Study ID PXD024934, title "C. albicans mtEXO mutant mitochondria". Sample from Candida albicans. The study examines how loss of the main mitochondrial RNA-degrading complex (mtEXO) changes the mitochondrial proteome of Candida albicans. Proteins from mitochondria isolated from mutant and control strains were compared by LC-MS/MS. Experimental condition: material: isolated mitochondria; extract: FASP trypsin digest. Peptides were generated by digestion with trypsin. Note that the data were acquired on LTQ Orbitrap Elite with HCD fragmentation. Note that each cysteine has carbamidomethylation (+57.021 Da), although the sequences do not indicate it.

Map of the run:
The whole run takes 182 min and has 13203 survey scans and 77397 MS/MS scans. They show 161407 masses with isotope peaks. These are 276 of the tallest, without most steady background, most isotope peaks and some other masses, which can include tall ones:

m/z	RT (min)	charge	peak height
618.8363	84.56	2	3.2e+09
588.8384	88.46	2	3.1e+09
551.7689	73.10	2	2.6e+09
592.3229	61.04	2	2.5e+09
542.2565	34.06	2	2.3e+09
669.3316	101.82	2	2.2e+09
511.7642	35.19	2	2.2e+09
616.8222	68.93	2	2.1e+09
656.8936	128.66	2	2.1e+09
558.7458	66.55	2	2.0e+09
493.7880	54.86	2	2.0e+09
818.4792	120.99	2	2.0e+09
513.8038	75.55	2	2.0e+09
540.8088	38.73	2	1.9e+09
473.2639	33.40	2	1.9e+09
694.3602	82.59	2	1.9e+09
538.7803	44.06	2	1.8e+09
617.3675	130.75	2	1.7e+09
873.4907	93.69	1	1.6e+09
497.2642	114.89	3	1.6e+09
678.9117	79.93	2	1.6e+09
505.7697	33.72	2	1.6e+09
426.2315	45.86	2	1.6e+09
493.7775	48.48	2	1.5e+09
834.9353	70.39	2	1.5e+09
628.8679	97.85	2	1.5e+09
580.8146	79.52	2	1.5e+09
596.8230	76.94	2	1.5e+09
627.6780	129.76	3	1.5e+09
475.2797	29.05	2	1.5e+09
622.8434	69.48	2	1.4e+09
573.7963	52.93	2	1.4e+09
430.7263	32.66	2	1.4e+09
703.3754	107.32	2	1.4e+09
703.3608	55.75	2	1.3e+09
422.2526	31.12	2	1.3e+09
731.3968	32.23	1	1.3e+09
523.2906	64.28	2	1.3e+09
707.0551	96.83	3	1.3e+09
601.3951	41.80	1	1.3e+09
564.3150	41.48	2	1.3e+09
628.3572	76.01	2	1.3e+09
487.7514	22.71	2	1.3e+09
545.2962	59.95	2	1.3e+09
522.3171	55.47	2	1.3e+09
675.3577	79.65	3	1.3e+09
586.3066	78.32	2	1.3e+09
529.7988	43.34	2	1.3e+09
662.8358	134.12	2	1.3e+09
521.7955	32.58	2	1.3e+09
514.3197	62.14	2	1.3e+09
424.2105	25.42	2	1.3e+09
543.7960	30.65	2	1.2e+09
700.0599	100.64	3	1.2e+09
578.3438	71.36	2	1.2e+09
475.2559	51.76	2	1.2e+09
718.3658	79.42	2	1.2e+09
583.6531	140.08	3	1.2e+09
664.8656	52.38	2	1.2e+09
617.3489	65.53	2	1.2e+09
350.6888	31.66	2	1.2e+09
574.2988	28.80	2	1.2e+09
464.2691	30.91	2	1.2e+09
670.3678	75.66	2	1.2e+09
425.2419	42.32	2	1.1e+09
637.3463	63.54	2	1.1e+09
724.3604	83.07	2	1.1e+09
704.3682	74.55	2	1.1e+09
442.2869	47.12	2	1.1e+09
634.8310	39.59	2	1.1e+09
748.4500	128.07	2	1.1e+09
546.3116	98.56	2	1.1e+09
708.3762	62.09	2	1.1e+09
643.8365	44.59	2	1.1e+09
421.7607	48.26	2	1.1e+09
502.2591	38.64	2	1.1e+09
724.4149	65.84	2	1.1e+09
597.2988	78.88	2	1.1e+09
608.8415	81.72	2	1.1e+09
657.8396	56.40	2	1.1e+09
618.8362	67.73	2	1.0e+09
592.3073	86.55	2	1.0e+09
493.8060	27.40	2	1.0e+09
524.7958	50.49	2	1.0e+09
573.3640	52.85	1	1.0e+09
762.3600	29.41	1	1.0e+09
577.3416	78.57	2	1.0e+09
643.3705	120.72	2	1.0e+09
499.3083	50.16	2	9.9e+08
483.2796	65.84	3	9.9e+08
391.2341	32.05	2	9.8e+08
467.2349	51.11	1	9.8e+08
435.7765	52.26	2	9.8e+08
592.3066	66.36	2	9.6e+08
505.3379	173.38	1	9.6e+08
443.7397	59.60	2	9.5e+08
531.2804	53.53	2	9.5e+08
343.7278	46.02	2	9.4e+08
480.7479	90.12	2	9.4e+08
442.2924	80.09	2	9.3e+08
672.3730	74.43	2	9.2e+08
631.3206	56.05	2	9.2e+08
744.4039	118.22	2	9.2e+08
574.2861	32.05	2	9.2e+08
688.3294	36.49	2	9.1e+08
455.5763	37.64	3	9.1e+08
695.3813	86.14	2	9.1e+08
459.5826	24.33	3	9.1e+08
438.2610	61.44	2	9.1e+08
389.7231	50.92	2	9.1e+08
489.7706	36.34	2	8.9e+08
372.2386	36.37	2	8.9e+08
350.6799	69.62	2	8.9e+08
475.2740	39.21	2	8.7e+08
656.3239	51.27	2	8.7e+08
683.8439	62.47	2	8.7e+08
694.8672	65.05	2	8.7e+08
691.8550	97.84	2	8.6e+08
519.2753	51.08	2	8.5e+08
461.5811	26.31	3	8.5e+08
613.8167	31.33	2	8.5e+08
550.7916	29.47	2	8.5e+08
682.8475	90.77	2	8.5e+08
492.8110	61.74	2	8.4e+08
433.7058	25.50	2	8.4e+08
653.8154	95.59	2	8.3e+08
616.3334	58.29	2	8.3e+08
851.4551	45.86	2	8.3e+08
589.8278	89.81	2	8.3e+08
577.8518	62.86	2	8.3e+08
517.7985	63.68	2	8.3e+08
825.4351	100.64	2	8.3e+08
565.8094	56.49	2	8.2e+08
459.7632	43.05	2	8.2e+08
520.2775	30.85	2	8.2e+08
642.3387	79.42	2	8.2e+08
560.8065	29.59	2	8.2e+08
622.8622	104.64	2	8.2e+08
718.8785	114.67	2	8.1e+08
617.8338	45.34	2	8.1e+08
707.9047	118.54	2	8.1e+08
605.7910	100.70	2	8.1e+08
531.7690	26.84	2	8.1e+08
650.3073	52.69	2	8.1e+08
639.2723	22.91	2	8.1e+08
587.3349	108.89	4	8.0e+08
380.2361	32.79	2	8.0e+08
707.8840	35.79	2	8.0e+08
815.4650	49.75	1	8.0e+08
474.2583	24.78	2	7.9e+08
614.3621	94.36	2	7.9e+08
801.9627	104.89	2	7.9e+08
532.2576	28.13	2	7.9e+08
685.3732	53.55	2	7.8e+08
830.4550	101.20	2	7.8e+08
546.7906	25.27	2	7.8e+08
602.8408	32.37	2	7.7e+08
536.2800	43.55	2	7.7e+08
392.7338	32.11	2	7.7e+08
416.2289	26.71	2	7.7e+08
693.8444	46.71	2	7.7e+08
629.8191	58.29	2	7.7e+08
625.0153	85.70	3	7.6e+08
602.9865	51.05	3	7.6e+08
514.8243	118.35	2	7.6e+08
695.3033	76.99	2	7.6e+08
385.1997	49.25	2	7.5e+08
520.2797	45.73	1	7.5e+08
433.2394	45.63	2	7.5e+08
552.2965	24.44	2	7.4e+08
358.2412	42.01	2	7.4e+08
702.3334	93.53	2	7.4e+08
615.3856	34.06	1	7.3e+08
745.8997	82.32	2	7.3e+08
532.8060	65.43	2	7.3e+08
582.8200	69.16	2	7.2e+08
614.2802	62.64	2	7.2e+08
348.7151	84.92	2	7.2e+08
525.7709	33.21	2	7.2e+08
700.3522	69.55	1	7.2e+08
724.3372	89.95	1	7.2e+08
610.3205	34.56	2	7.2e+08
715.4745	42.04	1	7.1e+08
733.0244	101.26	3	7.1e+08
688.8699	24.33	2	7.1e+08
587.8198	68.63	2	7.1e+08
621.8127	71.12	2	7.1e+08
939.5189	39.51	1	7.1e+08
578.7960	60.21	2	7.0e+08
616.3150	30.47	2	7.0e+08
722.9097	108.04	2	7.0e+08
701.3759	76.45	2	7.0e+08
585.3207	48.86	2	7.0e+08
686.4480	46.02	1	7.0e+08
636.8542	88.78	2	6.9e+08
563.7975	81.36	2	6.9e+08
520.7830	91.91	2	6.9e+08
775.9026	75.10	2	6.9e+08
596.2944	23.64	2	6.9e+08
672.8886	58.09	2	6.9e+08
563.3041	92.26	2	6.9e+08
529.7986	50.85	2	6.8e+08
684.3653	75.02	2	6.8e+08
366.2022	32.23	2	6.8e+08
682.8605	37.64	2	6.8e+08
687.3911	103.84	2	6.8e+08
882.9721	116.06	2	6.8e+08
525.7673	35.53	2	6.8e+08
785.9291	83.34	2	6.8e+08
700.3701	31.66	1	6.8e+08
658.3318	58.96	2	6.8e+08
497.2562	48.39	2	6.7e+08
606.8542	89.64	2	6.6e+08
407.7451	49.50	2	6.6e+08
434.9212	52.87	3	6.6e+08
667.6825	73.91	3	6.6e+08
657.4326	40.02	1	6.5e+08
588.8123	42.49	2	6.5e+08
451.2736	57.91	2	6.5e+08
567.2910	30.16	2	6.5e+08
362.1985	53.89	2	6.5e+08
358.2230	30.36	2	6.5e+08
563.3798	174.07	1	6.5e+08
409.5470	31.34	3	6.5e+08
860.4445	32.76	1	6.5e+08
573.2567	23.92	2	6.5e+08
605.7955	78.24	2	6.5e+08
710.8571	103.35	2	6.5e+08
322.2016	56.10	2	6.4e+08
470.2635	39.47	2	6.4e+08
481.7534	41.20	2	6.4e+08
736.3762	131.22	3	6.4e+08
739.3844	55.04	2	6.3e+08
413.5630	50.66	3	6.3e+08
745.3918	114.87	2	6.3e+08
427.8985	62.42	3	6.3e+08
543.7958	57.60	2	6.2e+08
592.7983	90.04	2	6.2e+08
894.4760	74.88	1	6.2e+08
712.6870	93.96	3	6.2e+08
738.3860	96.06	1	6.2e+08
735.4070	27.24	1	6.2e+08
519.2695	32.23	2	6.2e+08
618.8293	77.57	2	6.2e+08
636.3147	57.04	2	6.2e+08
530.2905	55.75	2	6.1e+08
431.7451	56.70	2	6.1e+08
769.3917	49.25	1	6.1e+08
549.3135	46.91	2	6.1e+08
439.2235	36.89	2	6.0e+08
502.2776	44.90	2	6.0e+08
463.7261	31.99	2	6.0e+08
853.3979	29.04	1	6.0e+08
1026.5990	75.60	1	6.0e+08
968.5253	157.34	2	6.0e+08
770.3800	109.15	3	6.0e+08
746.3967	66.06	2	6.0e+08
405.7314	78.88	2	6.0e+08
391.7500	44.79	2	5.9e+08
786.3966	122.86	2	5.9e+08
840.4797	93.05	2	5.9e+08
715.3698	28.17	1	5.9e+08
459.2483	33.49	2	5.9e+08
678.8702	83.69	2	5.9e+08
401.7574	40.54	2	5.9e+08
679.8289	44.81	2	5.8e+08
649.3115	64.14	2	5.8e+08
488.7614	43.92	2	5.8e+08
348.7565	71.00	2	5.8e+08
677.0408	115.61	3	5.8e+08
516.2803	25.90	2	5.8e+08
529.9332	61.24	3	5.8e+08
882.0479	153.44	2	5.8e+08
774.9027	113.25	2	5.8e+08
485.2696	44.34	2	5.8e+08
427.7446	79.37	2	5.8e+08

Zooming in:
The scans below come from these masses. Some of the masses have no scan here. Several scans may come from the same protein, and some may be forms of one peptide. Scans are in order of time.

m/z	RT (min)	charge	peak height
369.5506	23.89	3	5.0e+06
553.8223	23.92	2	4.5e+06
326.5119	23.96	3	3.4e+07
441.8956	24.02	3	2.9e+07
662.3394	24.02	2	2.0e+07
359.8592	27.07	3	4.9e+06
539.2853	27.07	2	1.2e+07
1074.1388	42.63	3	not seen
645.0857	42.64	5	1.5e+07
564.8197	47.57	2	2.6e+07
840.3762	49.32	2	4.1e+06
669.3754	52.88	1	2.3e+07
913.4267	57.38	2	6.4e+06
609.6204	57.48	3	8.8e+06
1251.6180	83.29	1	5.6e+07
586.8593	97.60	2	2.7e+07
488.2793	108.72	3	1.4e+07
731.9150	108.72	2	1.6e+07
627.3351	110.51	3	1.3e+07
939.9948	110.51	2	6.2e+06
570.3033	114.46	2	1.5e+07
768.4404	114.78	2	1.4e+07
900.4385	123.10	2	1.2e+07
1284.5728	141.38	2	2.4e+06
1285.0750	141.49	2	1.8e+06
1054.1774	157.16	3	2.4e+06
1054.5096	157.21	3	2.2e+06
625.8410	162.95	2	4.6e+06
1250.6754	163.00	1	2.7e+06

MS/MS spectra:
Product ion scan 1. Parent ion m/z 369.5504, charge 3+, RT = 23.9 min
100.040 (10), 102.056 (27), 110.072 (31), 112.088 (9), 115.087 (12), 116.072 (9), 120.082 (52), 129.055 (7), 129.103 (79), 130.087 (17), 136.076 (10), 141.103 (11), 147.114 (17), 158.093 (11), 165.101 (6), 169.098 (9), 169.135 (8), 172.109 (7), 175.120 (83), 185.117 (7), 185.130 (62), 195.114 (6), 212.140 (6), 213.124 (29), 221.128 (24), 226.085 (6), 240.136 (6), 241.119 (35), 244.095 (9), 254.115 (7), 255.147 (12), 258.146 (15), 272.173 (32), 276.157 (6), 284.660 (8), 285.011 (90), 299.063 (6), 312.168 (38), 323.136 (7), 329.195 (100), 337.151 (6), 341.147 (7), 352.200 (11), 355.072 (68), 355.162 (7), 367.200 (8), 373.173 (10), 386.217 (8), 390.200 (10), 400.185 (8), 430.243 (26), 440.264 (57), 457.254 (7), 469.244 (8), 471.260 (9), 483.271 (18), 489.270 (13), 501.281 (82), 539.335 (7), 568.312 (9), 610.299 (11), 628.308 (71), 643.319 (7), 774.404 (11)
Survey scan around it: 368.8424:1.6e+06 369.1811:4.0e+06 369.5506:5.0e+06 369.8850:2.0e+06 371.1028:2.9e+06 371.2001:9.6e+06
Peak labels: 175.12 [y1 +R], 272.17 [y2 +P], 185.12 [y3++ +P], 440.26 [y4 +A], 539.34 [y5 +V], 471.26 [b4], 568.31 [b5 +P], 284.66 [b5++], 158.09 [y1-NH3], 255.15 [y2-NH3], 352.20 [y3-NH3], 102.06 [imm E], 112.09 [imm R-NH3]
What it could be: {"VKNEPVAPPR": "99%"}
Protein: Calnexin (CAALFM_C404090CA, A0A1D8PM03)

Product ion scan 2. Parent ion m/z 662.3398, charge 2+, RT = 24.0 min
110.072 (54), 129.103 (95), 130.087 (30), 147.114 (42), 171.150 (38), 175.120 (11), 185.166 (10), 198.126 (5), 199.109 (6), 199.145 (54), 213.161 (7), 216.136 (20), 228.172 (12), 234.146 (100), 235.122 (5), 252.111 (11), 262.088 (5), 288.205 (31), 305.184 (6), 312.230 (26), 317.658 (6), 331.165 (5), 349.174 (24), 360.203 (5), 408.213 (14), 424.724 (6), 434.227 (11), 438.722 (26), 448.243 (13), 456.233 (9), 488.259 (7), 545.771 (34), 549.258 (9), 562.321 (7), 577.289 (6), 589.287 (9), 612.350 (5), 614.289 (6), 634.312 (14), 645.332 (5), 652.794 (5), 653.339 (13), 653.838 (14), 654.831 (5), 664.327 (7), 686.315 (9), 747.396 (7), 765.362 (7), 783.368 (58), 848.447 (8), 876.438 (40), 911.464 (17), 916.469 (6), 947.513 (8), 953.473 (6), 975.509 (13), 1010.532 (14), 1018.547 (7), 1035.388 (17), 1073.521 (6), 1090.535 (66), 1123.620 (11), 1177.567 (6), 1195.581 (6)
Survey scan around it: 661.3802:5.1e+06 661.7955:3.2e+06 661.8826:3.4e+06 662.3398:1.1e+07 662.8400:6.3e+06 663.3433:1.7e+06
Peak labels: 147.11 [y1 +K], 234.15 [y2 +S], 349.17 [y3 +D], 448.24 [y4 +V], 577.29 [y5 +E], 916.47 [y8 +PEI], 252.11 [b2 +HN], 408.21 [b3 +R], 634.31 [b5 +PE], 317.66 [b5++], 747.40 [b6 +I], 876.44 [b7 +E], 438.72 [b7++], 975.51 [b8 +V], 488.26 [b8++], 1090.54 [b9 +D], 545.77 [b9++], 1177.57 [b10 +S], 589.29 [b10++], 129.10 [y1-H2O], 130.09 [y1-NH3], 216.14 [y2-H2O], 331.17 [y3-H2O], 848.45 [a7], 947.51 [a8], 653.34 [parent-H2O++], 110.07 [imm H], 653.84 [parent-H2O++ isotope]
What it could be: {"HNRPEIEVDSK": "99%"}
Protein: Actin-related protein 2/3 complex subunit 4 (ARC19, A0A1D8PRU4)
Likely co-fragmented peptide: VVIVKPHDEGTK [z=2] - 199.15 [b2], 305.18 [y3], 312.23 [b3], 434.23 [y4], 549.26 [y5], 686.32 [y6], 783.37 [y7], 911.46 [y8], 1010.53 [y9], 1123.62 [y10]

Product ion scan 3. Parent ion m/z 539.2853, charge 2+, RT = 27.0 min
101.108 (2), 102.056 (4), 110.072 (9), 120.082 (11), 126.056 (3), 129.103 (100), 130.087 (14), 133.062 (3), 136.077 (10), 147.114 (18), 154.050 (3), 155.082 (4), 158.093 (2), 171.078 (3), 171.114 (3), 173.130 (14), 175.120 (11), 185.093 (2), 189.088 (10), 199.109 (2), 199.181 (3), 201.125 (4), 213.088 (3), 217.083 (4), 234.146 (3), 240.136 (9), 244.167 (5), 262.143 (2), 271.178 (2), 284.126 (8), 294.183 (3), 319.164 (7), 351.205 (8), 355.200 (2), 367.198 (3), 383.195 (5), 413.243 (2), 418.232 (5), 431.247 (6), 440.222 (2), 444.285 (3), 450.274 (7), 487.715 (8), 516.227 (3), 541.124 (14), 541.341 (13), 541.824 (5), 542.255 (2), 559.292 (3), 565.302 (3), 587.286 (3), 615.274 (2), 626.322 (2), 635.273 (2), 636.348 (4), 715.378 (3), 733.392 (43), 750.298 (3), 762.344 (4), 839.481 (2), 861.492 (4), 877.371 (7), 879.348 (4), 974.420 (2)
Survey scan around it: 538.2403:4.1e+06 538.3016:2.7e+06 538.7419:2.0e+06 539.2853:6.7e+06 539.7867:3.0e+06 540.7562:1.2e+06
Peak labels: 147.11 [y1 +K], 294.18 [y2 +F], 351.21 [y3 +G], 450.27 [y4 +V], 733.39 [y7 +PGE], 367.20 [y7++], 861.49 [y8 +K], 431.25 [y8++], 217.08 [b2 +SE], 129.10 [y1-H2O], 130.09 [y1-NH3], 715.38 [y7-H2O], 189.09 [a2], 284.13 [int. PGE], 355.20 [int. EKP], 383.20 [int. PGEV], 587.29 [int. PGEVGF], 101.11 [imm K], 102.06 [imm E], 120.08 [imm F]
What it could be: {"SEKPGEVGFK": "99%"}
Protein: Glutathione peroxidase-like peroxiredoxin GPX3 (GPX3, Q59WD3)

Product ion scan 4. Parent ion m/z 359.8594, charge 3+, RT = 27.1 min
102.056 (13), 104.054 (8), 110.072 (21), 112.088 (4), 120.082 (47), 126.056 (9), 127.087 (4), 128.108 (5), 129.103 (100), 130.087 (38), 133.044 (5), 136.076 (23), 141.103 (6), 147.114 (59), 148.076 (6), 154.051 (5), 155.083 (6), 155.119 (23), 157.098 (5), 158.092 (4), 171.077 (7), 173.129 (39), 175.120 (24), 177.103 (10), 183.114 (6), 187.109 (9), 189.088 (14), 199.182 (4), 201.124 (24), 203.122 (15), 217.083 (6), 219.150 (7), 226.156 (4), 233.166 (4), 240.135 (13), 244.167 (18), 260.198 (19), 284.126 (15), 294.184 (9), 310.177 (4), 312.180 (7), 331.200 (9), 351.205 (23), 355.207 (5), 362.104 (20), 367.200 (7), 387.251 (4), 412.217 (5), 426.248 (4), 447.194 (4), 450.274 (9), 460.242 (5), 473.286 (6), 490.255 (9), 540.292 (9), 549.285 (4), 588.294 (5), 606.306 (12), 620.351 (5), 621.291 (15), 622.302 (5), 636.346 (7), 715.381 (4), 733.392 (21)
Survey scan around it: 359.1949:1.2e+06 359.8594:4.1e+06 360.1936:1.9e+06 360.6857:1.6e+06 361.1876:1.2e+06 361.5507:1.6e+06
Same neutral mass as scan 3, in a different charge state and at about the same time. Shared peaks include scan 3's b2, y1, y2, y3, y4, y7 and y7++.
Peak labels: 147.11 [y1 +K], 294.18 [y2 +F], 351.21 [y3 +G], 450.27 [y4 +V], 733.39 [y7 +PGE], 367.20 [y7++], 217.08 [b2 +SE], 129.10 [y1-H2O], 130.09 [y1-NH3], 715.38 [y7-H2O], 189.09 [a2], 284.13 [int. PGE], 102.06 [imm E], 120.08 [imm F]
What it could be: {"SEKPGEVGFK": "99%"}
Protein: Glutathione peroxidase-like peroxiredoxin GPX3 (GPX3, Q59WD3)

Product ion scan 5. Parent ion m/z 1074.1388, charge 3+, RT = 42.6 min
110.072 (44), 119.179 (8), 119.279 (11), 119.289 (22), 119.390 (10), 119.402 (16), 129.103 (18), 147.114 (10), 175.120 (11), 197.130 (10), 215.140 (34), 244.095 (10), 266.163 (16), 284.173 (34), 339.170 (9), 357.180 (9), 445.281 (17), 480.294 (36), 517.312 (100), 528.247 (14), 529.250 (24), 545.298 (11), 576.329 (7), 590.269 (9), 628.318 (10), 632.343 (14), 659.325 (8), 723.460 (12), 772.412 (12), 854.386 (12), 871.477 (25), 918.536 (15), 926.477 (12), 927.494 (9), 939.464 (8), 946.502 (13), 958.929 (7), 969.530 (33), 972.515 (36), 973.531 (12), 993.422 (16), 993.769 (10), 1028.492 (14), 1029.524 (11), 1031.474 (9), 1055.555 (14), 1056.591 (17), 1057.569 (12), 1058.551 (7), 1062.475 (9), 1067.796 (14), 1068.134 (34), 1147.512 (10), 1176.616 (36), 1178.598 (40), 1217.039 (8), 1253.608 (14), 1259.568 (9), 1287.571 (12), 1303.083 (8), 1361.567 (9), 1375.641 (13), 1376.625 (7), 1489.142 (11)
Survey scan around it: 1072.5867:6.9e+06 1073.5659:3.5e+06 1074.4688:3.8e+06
Peak labels: 147.11 [y1 +K], 284.17 [y2 +H], 480.29 [y4 +PV], 1028.49 [y9], 1287.57 [y12 +GSD], 958.93 [y18++], 1147.51 [y21++ +FTE], 1259.57 [y23++ +SH], 1303.08 [y24++ +S], 1489.14 [y27++ +NEE], 357.18 [b3 +EIN], 129.10 [y1-H2O], 266.16 [y2-H2O], 339.17 [b3-H2O], 1361.57 [b25-H2O++], 215.14 [a2], 1067.80 [parent-H2O+++], 1068.13 [parent-NH3+++], 110.07 [imm H]
What it could be: {"EINEESSHFTEGNKDQSGSDSSDQMPVHK with an M+1 precursor": "90%"}
Protein: Uncharacterized protein (CAALFM_C301680CA, A0A1D8PJ88)

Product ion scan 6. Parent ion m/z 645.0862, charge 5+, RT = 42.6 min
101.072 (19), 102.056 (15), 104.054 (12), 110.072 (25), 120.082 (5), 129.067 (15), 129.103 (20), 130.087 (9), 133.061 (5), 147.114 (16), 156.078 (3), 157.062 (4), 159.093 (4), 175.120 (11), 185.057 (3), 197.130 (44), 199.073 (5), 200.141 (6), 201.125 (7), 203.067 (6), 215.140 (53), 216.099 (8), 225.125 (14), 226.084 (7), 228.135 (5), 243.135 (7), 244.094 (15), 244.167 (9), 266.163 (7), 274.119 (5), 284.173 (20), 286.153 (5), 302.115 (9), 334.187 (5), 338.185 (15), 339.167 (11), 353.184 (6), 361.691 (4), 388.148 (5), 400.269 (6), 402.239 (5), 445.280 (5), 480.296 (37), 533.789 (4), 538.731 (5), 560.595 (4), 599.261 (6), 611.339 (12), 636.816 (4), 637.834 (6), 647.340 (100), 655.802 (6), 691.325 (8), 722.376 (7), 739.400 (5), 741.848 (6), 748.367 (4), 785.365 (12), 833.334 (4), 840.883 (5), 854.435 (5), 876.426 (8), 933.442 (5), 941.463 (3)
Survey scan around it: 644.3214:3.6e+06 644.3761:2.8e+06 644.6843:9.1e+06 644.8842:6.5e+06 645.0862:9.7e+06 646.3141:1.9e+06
Peak labels: 147.11 [y1 +K], 284.17 [y2 +H], 480.30 [y4 +PV], 611.34 [y5 +M], 739.40 [y6 +Q], 854.44 [y7 +D], 941.46 [y8 +S], 243.14 [b2 +EI], 129.10 [y1-H2O], 130.09 [y1-NH3], 266.16 [y2-H2O], 722.38 [y6-NH3], 361.69 [y6-NH3++], 225.13 [b2-H2O], 339.17 [b3-H2O], 102.06 [a1], 215.14 [a2], 334.19 [int. PVH], 388.15 [int. DQSG], 101.07 [imm Q], 104.05 [imm M], 110.07 [imm H], 120.08 [imm F]
What it could be: {"EINEESSHFTEGNKDQSGSDSSDQMPVHK with an M+2 precursor": "85%", "something unlisted": "15%"}
Protein: Uncharacterized protein (CAALFM_C301680CA, A0A1D8PJ88)

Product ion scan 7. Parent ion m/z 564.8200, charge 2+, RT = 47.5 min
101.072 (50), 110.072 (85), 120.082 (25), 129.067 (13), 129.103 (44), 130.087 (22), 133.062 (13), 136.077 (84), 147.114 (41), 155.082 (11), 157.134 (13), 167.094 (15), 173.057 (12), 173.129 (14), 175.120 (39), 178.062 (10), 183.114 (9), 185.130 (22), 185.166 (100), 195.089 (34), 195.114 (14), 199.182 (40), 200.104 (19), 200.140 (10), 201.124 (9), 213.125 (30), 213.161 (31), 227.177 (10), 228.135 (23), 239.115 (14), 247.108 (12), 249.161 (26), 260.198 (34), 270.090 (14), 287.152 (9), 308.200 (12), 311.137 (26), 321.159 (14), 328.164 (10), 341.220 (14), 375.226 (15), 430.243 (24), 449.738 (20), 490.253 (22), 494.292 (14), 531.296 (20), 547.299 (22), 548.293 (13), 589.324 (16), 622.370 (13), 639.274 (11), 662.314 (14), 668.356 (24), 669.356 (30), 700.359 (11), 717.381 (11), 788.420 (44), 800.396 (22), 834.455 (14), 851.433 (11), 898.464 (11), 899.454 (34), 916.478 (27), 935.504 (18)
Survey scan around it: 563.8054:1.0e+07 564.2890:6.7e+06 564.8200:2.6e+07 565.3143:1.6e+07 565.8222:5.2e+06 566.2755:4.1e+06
Peak labels: 147.11 [y1 +K], 260.20 [y2 +L], 375.23 [y3 +D], 490.25 [y4 +D], 589.32 [y5 +V], 717.38 [y6 +Q], 788.42 [y7 +A], 916.48 [y8 +Q], 213.16 [b2 +IV], 341.22 [b3 +Q], 129.10 [y1-H2O], 130.09 [y1-NH3], 700.36 [y6-NH3], 898.46 [y8-H2O], 899.45 [y8-NH3], 449.74 [y8-H2O++], 851.43 [b8-H2O], 185.17 [a2], 328.16 [int. QAQ], 101.07 [imm Q]
What it could be: {"IVQAQVDDLK": "99%"}
Protein: Uncharacterized protein (CAALFM_C301680CA, A0A1D8PJ88)

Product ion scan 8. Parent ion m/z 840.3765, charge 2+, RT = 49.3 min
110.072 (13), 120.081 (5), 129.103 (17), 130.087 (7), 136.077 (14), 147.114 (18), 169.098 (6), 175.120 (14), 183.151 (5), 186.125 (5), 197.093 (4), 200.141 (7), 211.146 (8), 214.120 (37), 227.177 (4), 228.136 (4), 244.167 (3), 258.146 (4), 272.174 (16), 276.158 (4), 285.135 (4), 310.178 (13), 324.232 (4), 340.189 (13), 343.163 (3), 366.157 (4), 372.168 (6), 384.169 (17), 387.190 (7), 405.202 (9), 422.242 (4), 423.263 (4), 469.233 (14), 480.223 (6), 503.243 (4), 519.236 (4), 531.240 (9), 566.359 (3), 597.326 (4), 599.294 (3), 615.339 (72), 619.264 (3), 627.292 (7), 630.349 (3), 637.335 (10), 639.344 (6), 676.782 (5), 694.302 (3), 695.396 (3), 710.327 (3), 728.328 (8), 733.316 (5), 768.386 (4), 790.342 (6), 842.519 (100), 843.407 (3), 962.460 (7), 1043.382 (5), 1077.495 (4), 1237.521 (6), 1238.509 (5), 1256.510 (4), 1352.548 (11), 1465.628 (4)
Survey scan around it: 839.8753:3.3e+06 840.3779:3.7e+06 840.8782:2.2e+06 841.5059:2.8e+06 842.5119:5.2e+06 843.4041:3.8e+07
Peak labels: 147.11 [y1 +K], 310.18 [y2 +Y], 423.26 [y3 +L], 639.34 [y5 +SE], 768.39 [y6 +E], 962.46 [y8 +GH], 1077.50 [y9 +D], 1237.52 [y10 +C], 619.26 [y10++], 1352.55 [y11 +D], 676.78 [y11++], 1465.63 [y12 +I], 733.32 [y12++], 790.34 [y13++ +N], 214.12 [b2 +VN], 129.10 [y1-H2O], 130.09 [y1-NH3], 197.09 [b2-NH3], 186.13 [a2], 343.16 [int. NID], 110.07 [imm H], 136.08 [imm Y]
What it could be: {"VNIDCDGHESELYK with an M+1 precursor": "99%"}
Protein: Glutathione peroxidase-like peroxiredoxin GPX3 (GPX3, Q59WD3)

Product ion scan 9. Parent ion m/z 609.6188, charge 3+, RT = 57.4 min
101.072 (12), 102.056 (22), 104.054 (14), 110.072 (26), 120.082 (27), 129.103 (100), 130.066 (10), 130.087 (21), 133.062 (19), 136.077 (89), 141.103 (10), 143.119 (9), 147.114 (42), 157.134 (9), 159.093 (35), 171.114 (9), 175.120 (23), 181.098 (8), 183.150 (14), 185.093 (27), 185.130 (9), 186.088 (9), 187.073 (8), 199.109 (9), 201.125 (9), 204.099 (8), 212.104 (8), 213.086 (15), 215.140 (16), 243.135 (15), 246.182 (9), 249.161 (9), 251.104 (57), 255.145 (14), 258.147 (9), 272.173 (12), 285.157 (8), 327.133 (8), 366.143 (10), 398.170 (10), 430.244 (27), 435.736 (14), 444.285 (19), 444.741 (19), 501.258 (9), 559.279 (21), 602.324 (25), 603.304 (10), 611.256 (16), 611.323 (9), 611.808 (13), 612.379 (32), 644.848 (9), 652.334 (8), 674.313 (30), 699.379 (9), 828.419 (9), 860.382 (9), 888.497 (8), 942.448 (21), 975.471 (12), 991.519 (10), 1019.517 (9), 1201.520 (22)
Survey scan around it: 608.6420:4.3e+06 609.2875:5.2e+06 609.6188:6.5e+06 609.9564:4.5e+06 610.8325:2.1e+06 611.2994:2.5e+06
Peak labels: 175.12 [y1 +R], 272.17 [y2 +P], 430.24 [y4 +SA], 559.28 [y5 +E], 674.31 [y6 +D], 1201.52 [y10], 213.09 [b2 +DP], 327.13 [b3 +N], 398.17 [b4 +A], 255.15 [y2-NH3], 185.09 [a2], 285.16 [int. NAV], 102.06 [imm E], 159.09 [imm W]
What it could be: {"DPNAVKPDEWDESAPR with an M+1 precursor": "99%"}
Protein: Calnexin (CAALFM_C404090CA, A0A1D8PM03)

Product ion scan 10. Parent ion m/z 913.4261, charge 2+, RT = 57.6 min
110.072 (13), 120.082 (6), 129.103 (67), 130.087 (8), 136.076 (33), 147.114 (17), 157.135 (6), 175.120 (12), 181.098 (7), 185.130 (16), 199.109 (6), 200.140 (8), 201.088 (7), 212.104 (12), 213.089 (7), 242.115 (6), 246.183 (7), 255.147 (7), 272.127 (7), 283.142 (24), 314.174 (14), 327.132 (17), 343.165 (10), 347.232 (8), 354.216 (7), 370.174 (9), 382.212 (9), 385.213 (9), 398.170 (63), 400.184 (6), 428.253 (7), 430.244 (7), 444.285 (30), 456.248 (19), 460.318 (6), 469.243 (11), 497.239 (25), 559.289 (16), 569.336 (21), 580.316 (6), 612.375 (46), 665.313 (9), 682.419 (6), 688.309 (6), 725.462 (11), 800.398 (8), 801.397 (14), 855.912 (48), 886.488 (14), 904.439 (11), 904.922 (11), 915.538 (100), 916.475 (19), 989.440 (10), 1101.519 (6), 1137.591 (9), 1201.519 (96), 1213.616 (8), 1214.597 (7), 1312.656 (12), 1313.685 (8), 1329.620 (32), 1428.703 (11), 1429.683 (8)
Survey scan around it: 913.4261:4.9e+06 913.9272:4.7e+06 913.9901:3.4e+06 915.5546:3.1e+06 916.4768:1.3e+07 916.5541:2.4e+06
Peak labels: 175.12 [y1 +R], 430.24 [y4 +SAP], 559.29 [y5 +E], 989.44 [y8 +EWD], 1201.52 [y10 +PD], 1329.62 [y11 +K], 665.31 [y11++], 855.91 [y15++], 213.09 [b2 +DP], 327.13 [b3 +N], 398.17 [b4 +A], 497.24 [b5 +V], 255.15 [y2-NH3], 370.17 [a4], 469.24 [a5], 904.92 [parent-NH3++], 283.14 [int. PNA], 382.21 [int. PNAV]
What it could be: {"DPNAVKPDEWDESAPR": "99%"}
Protein: Calnexin (CAALFM_C404090CA, A0A1D8PM03)
Likely co-fragmented peptide: IAEAKDEDEVIPAPTVK [z=2] - 147.11 [y1], 185.13 [b2], 246.18 [y2], 314.17 [b3], 347.23 [y3], 385.21 [b4], 444.29 [y4], 612.38 [y6], 725.46 [y7]

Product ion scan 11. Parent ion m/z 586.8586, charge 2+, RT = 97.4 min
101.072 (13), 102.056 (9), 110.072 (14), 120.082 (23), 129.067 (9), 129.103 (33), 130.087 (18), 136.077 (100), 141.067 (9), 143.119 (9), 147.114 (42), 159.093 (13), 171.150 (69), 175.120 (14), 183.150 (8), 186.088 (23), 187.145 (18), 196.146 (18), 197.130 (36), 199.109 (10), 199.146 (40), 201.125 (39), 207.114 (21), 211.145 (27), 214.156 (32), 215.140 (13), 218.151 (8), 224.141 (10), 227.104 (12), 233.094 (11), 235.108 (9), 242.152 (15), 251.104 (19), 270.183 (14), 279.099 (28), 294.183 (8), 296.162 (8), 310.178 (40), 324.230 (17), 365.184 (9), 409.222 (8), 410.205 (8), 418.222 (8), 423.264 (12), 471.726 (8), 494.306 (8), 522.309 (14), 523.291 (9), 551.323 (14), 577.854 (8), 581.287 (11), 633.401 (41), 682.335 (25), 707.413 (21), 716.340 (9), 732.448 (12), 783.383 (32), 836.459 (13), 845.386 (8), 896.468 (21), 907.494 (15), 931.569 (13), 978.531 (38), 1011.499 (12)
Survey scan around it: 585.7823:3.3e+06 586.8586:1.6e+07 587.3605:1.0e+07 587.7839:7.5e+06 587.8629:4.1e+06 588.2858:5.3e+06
Peak labels: 147.11 [y1 +K], 310.18 [y2 +Y], 423.26 [y3 +I], 633.40 [y5 +PL], 931.57 [y8 +ANI], 242.15 [b2 +QL], 129.10 [y1-H2O], 130.09 [y1-NH3], 224.14 [b2-H2O], 296.16 [b3-NH3], 409.22 [b4-H2O], 410.21 [b4-NH3], 522.31 [b5-H2O], 523.29 [b5-NH3], 732.45 [b7-H2O], 101.07 [a1], 214.16 [a2], 577.85 [parent-H2O++], 324.23 [int. IPL], 136.08 [imm Y]
What it could be: {"QLANIPLIYK": "99%"}
Protein: Uncharacterized protein (CAALFM_C301680CA, A0A1D8PJ88)
Likely co-fragmented peptide: YDLTTYWGR [z=2] - 175.12 [y1], 279.10 [b2], 418.22 [y3], 581.29 [y4], 682.34 [y5], 783.38 [y6], 896.47 [y7], 1011.50 [y8]

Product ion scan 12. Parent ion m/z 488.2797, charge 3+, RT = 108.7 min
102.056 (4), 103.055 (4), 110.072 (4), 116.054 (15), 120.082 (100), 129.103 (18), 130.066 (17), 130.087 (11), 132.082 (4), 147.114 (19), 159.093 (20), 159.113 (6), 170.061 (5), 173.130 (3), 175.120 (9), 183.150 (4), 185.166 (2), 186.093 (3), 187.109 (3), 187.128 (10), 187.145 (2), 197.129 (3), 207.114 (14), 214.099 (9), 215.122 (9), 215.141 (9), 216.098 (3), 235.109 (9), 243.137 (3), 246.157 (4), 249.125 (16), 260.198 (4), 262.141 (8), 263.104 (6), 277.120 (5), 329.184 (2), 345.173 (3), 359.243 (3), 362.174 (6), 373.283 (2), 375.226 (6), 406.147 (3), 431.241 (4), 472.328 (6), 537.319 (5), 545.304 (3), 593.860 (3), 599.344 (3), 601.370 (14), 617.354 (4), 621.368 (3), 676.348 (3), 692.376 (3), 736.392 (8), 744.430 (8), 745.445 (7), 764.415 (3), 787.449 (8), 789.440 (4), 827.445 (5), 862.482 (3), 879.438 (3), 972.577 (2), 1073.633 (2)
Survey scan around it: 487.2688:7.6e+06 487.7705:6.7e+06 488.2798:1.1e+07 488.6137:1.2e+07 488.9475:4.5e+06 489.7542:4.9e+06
Peak labels: 147.11 [y1 +K], 260.20 [y2 +L], 373.28 [y3 +L], 187.15 [y3++], 617.35 [y5 +ED], 745.45 [y6 +K], 972.58 [y8 +NL], 1073.63 [y9 +T], 537.32 [y9++], 593.86 [y10++ +L], 277.12 [b2 +FE], 129.10 [y1-H2O], 130.09 [y1-NH3], 599.34 [y5-H2O], 249.13 [a2], 329.18 [int. LTN], 102.06 [imm E], 120.08 [imm F]
What it could be: {"FELTNLKEDLLK": "99%"}
Protein: Uncharacterized protein (CAALFM_C301680CA, A0A1D8PJ88)
Likely co-fragmented peptide: WWEIIAR [z=2] - 175.12 [y1], 246.16 [y2], 359.24 [y3], 472.33 [y4], 601.37 [y5], 787.45 [y6]

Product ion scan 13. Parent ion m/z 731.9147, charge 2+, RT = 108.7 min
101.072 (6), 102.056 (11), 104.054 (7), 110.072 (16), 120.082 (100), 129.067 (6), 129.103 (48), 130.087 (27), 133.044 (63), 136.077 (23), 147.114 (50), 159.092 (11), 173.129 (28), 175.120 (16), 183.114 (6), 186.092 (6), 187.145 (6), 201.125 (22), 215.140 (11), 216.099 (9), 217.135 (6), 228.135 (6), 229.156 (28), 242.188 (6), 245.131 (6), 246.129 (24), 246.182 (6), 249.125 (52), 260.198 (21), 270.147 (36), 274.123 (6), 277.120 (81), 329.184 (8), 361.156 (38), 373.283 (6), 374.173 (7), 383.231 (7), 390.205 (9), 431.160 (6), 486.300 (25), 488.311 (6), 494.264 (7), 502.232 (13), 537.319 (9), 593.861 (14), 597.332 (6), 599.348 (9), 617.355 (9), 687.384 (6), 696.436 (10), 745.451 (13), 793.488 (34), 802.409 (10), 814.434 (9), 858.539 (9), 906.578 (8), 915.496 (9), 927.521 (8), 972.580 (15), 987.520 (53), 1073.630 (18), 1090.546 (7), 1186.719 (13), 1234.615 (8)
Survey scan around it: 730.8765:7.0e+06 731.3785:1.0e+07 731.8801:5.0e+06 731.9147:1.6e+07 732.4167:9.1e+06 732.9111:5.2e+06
Same neutral mass as scan 12, in a different charge state and at about the same time. Shared peaks include scan 12's y2, y3, y5, y6, y8, y9, y9++ and y10++.
Peak labels: 147.11 [y1 +K], 260.20 [y2 +L], 373.28 [y3 +L], 488.31 [y4 +D], 617.36 [y5 +E], 745.45 [y6 +K], 858.54 [y7 +L], 972.58 [y8 +N], 1073.63 [y9 +T], 537.32 [y9++], 1186.72 [y10 +L], 593.86 [y10++], 277.12 [b2 +FE], 390.21 [b3 +L], 1090.55 [b9], 129.10 [y1-H2O], 130.09 [y1-NH3], 242.19 [y2-H2O], 599.35 [y5-H2O], 249.13 [a2], 187.15 [int. LT-CO], 215.14 [int. LT], 216.10 [int. TN], 228.14 [int. NL], 329.18 [int. LTN], 102.06 [imm E], 120.08 [imm F]
What it could be: {"FELTNLKEDLLK": "99%"}
Protein: Uncharacterized protein (CAALFM_C301680CA, A0A1D8PJ88)

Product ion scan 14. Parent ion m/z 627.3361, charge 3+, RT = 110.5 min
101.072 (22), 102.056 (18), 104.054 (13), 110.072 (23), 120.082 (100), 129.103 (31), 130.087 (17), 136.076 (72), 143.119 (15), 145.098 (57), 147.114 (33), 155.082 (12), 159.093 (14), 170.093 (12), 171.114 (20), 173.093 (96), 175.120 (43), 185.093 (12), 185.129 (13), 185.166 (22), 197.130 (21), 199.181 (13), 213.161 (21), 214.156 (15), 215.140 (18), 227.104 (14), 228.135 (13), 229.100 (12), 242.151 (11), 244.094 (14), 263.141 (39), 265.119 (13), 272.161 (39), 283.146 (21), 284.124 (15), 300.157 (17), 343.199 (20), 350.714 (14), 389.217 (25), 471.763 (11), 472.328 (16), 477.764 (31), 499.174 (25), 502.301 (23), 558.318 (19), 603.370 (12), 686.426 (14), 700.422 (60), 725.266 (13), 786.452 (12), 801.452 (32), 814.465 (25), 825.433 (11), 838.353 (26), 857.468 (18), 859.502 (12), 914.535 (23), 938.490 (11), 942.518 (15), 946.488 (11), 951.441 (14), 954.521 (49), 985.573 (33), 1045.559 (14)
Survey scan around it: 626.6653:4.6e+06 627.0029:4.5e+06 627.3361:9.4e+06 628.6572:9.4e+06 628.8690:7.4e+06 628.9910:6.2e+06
Peak labels: 175.12 [y1 +R], 472.33 [y4 +IIA], 603.37 [y5 +M], 700.42 [y6 +P], 350.71 [y6++], 814.47 [y7 +N], 499.17 [b4], 725.27 [b6 +PE], 838.35 [b7 +L], 951.44 [b8 +I], 102.06 [imm E], 104.05 [imm M], 110.07 [imm H]
What it could be: {"SCHNPELILNPMIIAR with an M+2 precursor": "99%"}
Protein: Actin-related protein 2/3 complex subunit 4 (ARC19, A0A1D8PRU4)

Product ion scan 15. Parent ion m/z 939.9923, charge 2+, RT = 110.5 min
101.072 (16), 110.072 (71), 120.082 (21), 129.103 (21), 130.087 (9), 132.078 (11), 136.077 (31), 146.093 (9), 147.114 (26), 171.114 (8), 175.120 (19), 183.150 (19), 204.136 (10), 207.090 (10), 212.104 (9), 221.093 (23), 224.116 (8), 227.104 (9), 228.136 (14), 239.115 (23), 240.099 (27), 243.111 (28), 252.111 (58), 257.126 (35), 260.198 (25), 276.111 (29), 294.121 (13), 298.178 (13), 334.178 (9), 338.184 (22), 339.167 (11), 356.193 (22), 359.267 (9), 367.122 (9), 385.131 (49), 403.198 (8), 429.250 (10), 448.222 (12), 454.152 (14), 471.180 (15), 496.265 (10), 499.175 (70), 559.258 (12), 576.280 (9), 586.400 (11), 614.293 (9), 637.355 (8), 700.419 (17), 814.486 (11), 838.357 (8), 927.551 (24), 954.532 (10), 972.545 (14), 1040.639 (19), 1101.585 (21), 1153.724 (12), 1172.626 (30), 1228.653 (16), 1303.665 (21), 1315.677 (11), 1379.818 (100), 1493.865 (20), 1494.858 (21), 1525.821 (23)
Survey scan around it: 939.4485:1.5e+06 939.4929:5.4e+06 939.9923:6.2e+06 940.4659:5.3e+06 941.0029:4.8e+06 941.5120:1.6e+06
Peak labels: 175.12 [y1 +R], 700.42 [y6], 927.55 [y8 +LN], 1040.64 [y9 +I], 1153.72 [y10 +L], 1379.82 [y12 +PE], 1493.87 [y13 +N], 385.13 [b3 +SCH], 499.18 [b4 +N], 838.36 [b7 +PEL], 367.12 [b3-H2O], 471.18 [a4], 110.07 [imm H], 1494.86 [y13 isotope]
What it could be: {"SCHNPELILNPMIIAR with an M+1 precursor": "90%"}
Protein: Actin-related protein 2/3 complex subunit 4 (ARC19, A0A1D8PRU4)

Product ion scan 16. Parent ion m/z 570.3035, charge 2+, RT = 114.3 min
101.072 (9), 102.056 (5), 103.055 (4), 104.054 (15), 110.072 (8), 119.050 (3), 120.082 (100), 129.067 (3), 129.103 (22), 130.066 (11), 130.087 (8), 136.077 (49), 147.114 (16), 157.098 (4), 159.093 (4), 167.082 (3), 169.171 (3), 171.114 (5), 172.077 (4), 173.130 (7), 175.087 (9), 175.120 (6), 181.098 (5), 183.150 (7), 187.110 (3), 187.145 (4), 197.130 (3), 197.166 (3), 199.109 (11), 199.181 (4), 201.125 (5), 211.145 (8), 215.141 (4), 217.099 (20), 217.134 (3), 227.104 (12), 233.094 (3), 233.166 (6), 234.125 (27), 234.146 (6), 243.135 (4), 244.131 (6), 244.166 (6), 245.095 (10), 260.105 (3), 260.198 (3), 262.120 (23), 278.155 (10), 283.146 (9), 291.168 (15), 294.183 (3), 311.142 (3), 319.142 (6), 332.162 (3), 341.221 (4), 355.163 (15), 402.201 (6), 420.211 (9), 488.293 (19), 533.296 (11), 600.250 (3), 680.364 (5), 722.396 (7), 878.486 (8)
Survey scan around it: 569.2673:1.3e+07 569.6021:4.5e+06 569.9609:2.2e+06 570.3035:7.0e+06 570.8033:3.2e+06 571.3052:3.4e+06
Peak labels: 147.11 [y1 +K], 278.16 [y2 +M], 488.29 [y4 +PI], 722.40 [y6 +SF], 878.49 [y8 +GV], 262.12 [b2 +NF], 319.14 [b3 +G], 129.10 [y1-H2O], 130.09 [y1-NH3], 245.10 [b2-NH3], 234.13 [a2], 244.13 [int. GVS], 332.16 [int. SFP], 104.05 [imm M], 120.08 [imm F]
What it could be: {"NFGVSFPIMK": "99%"}
Protein: Glutathione peroxidase-like peroxiredoxin GPX3 (GPX3, Q59WD3)

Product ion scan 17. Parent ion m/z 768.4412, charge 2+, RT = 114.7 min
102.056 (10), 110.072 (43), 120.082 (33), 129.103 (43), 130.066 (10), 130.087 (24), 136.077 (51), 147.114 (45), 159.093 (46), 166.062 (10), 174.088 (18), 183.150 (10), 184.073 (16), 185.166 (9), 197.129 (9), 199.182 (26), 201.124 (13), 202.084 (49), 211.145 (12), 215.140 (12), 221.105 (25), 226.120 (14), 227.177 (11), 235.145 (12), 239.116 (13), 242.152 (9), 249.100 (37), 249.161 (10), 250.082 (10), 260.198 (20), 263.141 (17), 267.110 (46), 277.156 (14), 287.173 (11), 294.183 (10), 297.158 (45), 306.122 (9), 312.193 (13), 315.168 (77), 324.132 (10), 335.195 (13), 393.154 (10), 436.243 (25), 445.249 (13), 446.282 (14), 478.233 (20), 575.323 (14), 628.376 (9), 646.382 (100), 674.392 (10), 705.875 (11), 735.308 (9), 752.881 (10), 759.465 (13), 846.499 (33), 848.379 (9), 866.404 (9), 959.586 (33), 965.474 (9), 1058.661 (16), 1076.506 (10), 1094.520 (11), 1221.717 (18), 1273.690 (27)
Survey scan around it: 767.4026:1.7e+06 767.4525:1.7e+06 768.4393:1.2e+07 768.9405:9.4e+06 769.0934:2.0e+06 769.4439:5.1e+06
Peak labels: 147.11 [y1 +K], 335.20 [y3 +TS], 436.24 [y4 +T], 646.38 [y6 +PI], 759.47 [y7 +I], 846.50 [y8 +S], 959.59 [y9 +I], 1058.66 [y10 +V], 1221.72 [y11 +Y], 202.08 [b2 +NS], 315.17 [b3 +I], 478.23 [b4 +Y], 129.10 [y1-H2O], 130.09 [y1-NH3], 628.38 [y6-H2O], 184.07 [b2-H2O], 297.16 [b3-H2O], 174.09 [a2], 287.17 [a3], 183.15 [int. IP-CO], 197.13 [int. IT-H2O], 201.12 [int. SI], 211.15 [int. IP], 215.14 [int. IT], 235.15 [int. YV-CO], 249.16 [int. IY-CO], 263.14 [int. YV], 277.16 [int. IY], 294.18 [int. PIT-H2O], 312.19 [int. PIT], 136.08 [imm Y]
What it could be: {"NSIYVISIPITTSK": "99%"}
Protein: Uncharacterized protein (CAALFM_C301680CA, A0A1D8PJ88)

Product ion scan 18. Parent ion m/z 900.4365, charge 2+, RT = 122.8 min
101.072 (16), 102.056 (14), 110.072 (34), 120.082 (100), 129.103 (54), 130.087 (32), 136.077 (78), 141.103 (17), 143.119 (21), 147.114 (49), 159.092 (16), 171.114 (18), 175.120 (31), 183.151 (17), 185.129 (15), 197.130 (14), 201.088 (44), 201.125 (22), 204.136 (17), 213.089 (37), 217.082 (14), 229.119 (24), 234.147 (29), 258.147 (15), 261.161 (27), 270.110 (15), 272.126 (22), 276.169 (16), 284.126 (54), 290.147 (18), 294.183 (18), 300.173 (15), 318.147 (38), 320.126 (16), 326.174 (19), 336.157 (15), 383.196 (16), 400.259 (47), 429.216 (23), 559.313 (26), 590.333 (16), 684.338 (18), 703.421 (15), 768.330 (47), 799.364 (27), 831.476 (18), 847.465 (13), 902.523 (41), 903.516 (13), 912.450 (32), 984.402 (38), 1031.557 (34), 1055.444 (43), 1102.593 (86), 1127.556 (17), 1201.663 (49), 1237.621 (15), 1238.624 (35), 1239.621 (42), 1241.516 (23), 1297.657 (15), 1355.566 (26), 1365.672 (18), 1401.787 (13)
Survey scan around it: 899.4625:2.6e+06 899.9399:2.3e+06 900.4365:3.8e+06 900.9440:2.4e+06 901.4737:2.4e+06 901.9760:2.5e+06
Peak labels: 147.11 [y1 +K], 294.18 [y2 +F], 684.34 [y5 +FDQ], 799.36 [y6 +D], 912.45 [y7 +I], 1239.62 [y10 +NNV], 326.17 [b3 +IPD], 129.10 [y1-H2O], 130.09 [y1-NH3], 183.15 [a2], 284.13 [int. PDA], 101.07 [imm Q], 120.08 [imm F], 136.08 [imm Y]
What it could be: {"IPDAYNNVIDFDQFK with an M+1 precursor": "85%", "something unlisted": "15%"}
Protein: Glutathione peroxidase-like peroxiredoxin GPX3 (GPX3, Q59WD3)

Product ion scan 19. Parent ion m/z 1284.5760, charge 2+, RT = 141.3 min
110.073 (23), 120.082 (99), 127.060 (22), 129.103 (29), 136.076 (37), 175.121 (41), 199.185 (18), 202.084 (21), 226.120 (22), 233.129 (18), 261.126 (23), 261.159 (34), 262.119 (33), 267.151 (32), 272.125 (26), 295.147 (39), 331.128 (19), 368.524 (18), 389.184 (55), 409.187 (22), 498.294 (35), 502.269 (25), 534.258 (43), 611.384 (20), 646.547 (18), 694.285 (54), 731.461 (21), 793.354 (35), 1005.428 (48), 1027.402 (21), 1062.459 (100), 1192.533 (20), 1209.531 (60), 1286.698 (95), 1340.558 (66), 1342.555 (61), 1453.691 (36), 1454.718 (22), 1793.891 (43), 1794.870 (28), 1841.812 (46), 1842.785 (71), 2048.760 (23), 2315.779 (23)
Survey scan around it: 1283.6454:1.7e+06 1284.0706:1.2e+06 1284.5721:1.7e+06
Peak labels: 261.16 [y2 +NK], 534.26 [y5 +GSE], 694.29 [y6 +C], 793.35 [y7 +V], 1005.43 [y9 +PD], 1062.46 [y10 +G], 1209.53 [y11 +F], 1340.56 [y12 +M], 1841.81 [y16], 295.15 [b2 +FF], 409.19 [b3 +N], 129.10 [y1-H2O], 267.15 [a2], 202.08 [int. NS], 233.13 [int. PY-CO], 261.13 [int. PY], 262.12 [int. FN], 331.13 [int. NSE], 389.18 [int. PYQ], 502.27 [int. PYQI], 120.08 [imm F], 136.08 [imm Y]
What it could be: {"FFNSETPYQIMFGPDVCGSENK with an M+1 precursor": "99%"}
Protein: Calnexin (CAALFM_C404090CA, A0A1D8PM03)

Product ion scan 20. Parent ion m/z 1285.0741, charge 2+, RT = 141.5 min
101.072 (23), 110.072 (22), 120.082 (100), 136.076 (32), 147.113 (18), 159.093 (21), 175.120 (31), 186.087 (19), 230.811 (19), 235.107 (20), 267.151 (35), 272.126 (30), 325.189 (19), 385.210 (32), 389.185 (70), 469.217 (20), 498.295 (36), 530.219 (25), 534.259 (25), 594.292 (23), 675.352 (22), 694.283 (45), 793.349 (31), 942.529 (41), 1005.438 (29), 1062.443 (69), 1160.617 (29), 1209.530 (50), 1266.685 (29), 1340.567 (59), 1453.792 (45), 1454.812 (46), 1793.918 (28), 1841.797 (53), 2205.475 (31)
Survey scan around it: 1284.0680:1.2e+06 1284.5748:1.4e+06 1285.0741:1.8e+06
Peak labels: 147.11 [y1 +K], 534.26 [y5], 694.28 [y6 +C], 793.35 [y7 +V], 1005.44 [y9 +PD], 1062.44 [y10 +G], 1209.53 [y11 +F], 1340.57 [y12 +M], 1841.80 [y16], 267.15 [a2], 389.19 [int. PYQ], 101.07 [imm Q], 120.08 [imm F], 136.08 [imm Y]
What it could be: {"FFNSETPYQIMFGPDVCGSENK with an M+2 precursor": "90%"}
Protein: Calnexin (CAALFM_C404090CA, A0A1D8PM03)

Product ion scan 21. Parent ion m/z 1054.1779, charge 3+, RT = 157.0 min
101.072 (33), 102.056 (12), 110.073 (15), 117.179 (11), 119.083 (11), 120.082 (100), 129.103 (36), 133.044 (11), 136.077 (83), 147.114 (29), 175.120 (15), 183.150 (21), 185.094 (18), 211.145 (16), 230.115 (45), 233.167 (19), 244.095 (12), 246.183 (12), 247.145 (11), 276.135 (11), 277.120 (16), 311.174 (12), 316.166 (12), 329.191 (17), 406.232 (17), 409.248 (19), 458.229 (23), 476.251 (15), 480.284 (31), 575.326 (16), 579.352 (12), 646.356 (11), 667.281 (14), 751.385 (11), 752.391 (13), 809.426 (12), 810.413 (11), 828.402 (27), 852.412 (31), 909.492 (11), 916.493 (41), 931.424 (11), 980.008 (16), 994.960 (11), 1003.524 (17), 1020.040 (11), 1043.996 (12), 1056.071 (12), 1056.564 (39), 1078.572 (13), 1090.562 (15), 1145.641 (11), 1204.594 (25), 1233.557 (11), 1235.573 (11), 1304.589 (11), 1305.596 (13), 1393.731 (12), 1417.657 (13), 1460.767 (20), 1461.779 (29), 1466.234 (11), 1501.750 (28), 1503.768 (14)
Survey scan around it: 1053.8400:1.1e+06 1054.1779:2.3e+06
Peak labels: 147.11 [y1 +K], 406.23 [y4 +STA], 916.49 [y8], 1003.52 [y9 +S], 1090.56 [y10 +S], 1204.59 [y11 +N], 1501.75 [y14 +PSL], 751.39 [y14++], 230.12 [b2 +TQ], 458.23 [b4 +LD], 828.40 [b8], 129.10 [y1-H2O], 810.41 [b8-H2O], 101.07 [imm Q], 102.06 [imm E], 120.08 [imm F], 136.08 [imm Y]
What it could be: {"TQLDPSSVFEQFDYPSLNSSPWQVSTAK with an M+2 precursor": "85%", "something unlisted": "15%"}
Protein: Calnexin (CAALFM_C404090CA, A0A1D8PM03)

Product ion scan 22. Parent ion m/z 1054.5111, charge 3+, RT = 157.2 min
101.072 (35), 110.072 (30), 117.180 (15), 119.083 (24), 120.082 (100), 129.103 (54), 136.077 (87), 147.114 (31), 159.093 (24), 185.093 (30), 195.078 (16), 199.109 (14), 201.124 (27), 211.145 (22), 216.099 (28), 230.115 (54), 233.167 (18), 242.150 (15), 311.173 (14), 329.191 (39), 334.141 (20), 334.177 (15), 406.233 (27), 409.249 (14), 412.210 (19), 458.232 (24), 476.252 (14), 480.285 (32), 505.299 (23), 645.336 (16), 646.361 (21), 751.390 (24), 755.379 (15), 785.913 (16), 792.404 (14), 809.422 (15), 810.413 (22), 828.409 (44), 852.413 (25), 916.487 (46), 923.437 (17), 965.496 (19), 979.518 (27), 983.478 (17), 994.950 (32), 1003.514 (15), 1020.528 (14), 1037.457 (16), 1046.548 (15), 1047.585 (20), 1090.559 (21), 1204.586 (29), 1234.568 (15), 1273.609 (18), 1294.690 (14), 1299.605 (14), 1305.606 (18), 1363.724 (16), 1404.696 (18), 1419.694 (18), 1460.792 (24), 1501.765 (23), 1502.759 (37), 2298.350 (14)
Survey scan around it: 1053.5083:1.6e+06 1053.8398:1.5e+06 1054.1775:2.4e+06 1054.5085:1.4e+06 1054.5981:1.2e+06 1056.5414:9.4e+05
Peak labels: 147.11 [y1 +K], 406.23 [y4 +STA], 505.30 [y5 +V], 916.49 [y8 +PWQ], 1003.51 [y9 +S], 1090.56 [y10 +S], 1204.59 [y11 +N], 1404.70 [y13 +SL], 1501.77 [y14 +P], 751.39 [y14++], 230.12 [b2 +TQ], 458.23 [b4 +LD], 828.41 [b8], 129.10 [y1-H2O], 201.12 [y2-NH3], 810.41 [b8-H2O], 185.09 [int. PS], 242.15 [int. QL], 334.18 [int. SVF], 101.07 [imm Q], 120.08 [imm F], 136.08 [imm Y], 159.09 [imm W], 1502.76 [y14 isotope]
What it could be: {"TQLDPSSVFEQFDYPSLNSSPWQVSTAK with an M+3 precursor": "90%"}
Protein: Calnexin (CAALFM_C404090CA, A0A1D8PM03)

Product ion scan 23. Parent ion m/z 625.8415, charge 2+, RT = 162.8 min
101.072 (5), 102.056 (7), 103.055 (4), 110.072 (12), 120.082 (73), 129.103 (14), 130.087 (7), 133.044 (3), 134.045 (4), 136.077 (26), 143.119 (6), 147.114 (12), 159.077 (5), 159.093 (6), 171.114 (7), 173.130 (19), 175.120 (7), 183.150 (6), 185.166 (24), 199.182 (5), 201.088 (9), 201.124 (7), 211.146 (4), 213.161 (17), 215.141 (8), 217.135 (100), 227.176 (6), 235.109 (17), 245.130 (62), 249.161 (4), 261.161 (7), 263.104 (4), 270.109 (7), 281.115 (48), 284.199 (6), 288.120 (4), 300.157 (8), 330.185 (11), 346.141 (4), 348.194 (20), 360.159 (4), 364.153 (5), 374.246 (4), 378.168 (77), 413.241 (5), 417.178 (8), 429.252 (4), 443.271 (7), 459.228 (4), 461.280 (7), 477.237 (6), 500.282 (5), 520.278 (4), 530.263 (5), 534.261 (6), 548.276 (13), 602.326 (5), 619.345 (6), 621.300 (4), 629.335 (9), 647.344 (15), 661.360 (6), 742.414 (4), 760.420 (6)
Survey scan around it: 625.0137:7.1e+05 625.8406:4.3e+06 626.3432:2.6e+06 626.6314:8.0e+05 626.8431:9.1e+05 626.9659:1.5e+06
Peak labels: 134.05 [y1 +D], 281.12 [y2 +F], 378.17 [y3 +P], 213.16 [b2 +IV], 284.20 [b3 +A], 413.24 [b4 +E], 647.34 [b6 +SF], 263.10 [y2-H2O], 360.16 [y3-H2O], 629.34 [b6-H2O], 742.41 [b7-H2O], 185.17 [a2], 619.35 [a6], 270.11 [int. AES-H2O], 288.12 [int. AES], 300.16 [int. VAE], 330.19 [int. SFL-H2O], 346.14 [int. ESF-H2O], 348.19 [int. SFL], 364.15 [int. ESF], 374.25 [int. FLI], 461.28 [int. SFLI], 477.24 [int. ESFL], 102.06 [imm E], 120.08 [imm F]
What it could be: {"IVAESFLIPFD": "99%"}
Protein: Actin-related protein 2/3 complex subunit 4 (ARC19, A0A1D8PRU4)

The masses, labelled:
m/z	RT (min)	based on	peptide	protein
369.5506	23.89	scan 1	VKNEPVAPPR	Calnexin (A0A1D8PM03)
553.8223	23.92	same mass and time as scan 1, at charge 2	VKNEPVAPPR	Calnexin (A0A1D8PM03)
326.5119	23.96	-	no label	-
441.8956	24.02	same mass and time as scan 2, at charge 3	HNRPEIEVDSK	ARC19
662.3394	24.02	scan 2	HNRPEIEVDSK	ARC19
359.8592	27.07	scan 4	SEKPGEVGFK	GPX3
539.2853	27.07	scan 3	SEKPGEVGFK	GPX3
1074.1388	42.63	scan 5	EINEESSHFTEGNKDQSGSDSSDQMPVHK with an M+1 precursor	Uncharacterized protein (A0A1D8PJ88)
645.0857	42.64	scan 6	EINEESSHFTEGNKDQSGSDSSDQMPVHK with an M+2 precursor	Uncharacterized protein (A0A1D8PJ88)
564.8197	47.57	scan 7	IVQAQVDDLK	Uncharacterized protein (A0A1D8PJ88)
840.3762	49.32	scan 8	VNIDCDGHESELYK with an M+1 precursor	GPX3
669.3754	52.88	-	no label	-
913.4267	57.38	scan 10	DPNAVKPDEWDESAPR	Calnexin (A0A1D8PM03)
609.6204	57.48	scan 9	DPNAVKPDEWDESAPR with an M+1 precursor	Calnexin (A0A1D8PM03)
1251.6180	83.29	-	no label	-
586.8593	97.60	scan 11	QLANIPLIYK	Uncharacterized protein (A0A1D8PJ88)
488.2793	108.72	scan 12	FELTNLKEDLLK	Uncharacterized protein (A0A1D8PJ88)
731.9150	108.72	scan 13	FELTNLKEDLLK	Uncharacterized protein (A0A1D8PJ88)
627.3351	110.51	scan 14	SCHNPELILNPMIIAR with an M+2 precursor	ARC19
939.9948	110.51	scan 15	SCHNPELILNPMIIAR with an M+1 precursor	ARC19
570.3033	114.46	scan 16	NFGVSFPIMK	GPX3
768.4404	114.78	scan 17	NSIYVISIPITTSK	Uncharacterized protein (A0A1D8PJ88)
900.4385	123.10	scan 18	IPDAYNNVIDFDQFK with an M+1 precursor	GPX3
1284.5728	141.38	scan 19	FFNSETPYQIMFGPDVCGSENK with an M+1 precursor	Calnexin (A0A1D8PM03)
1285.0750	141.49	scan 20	FFNSETPYQIMFGPDVCGSENK with an M+2 precursor	Calnexin (A0A1D8PM03)
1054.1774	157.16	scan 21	TQLDPSSVFEQFDYPSLNSSPWQVSTAK with an M+2 precursor	Calnexin (A0A1D8PM03)
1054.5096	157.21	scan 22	TQLDPSSVFEQFDYPSLNSSPWQVSTAK with an M+3 precursor	Calnexin (A0A1D8PM03)
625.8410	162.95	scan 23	IVAESFLIPFD	ARC19
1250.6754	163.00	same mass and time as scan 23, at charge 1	IVAESFLIPFD	ARC19

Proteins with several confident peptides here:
- Scans 1, 9, 10, 19, 20, 21 and 22: 4 peptides of Calnexin (CAALFM_C404090CA, A0A1D8PM03). These scans cover residues 23-50, 147-168, 282-297 and 439-448 of its 581 residues.
- Scans 2, 14, 15 and 23: 3 peptides of Actin-related protein 2/3 complex subunit 4 (ARC19, A0A1D8PRU4). These scans cover residues 33-59 and 163-173 of its 173 residues.
- Scans 3, 4, 8, 16 and 18: 4 peptides of Glutathione peroxidase-like peroxiredoxin GPX3 (GPX3, Q59WD3). These scans cover residues 16-30, 92-101, 105-118 and 122-131 of its 171 residues.
- Scans 5, 6, 7, 11, 12, 13 and 17: 5 peptides of Uncharacterized protein (CAALFM_C301680CA, A0A1D8PJ88). These scans cover residues 47-60, 76-85, 142-180 and 337-348 of its 368 residues.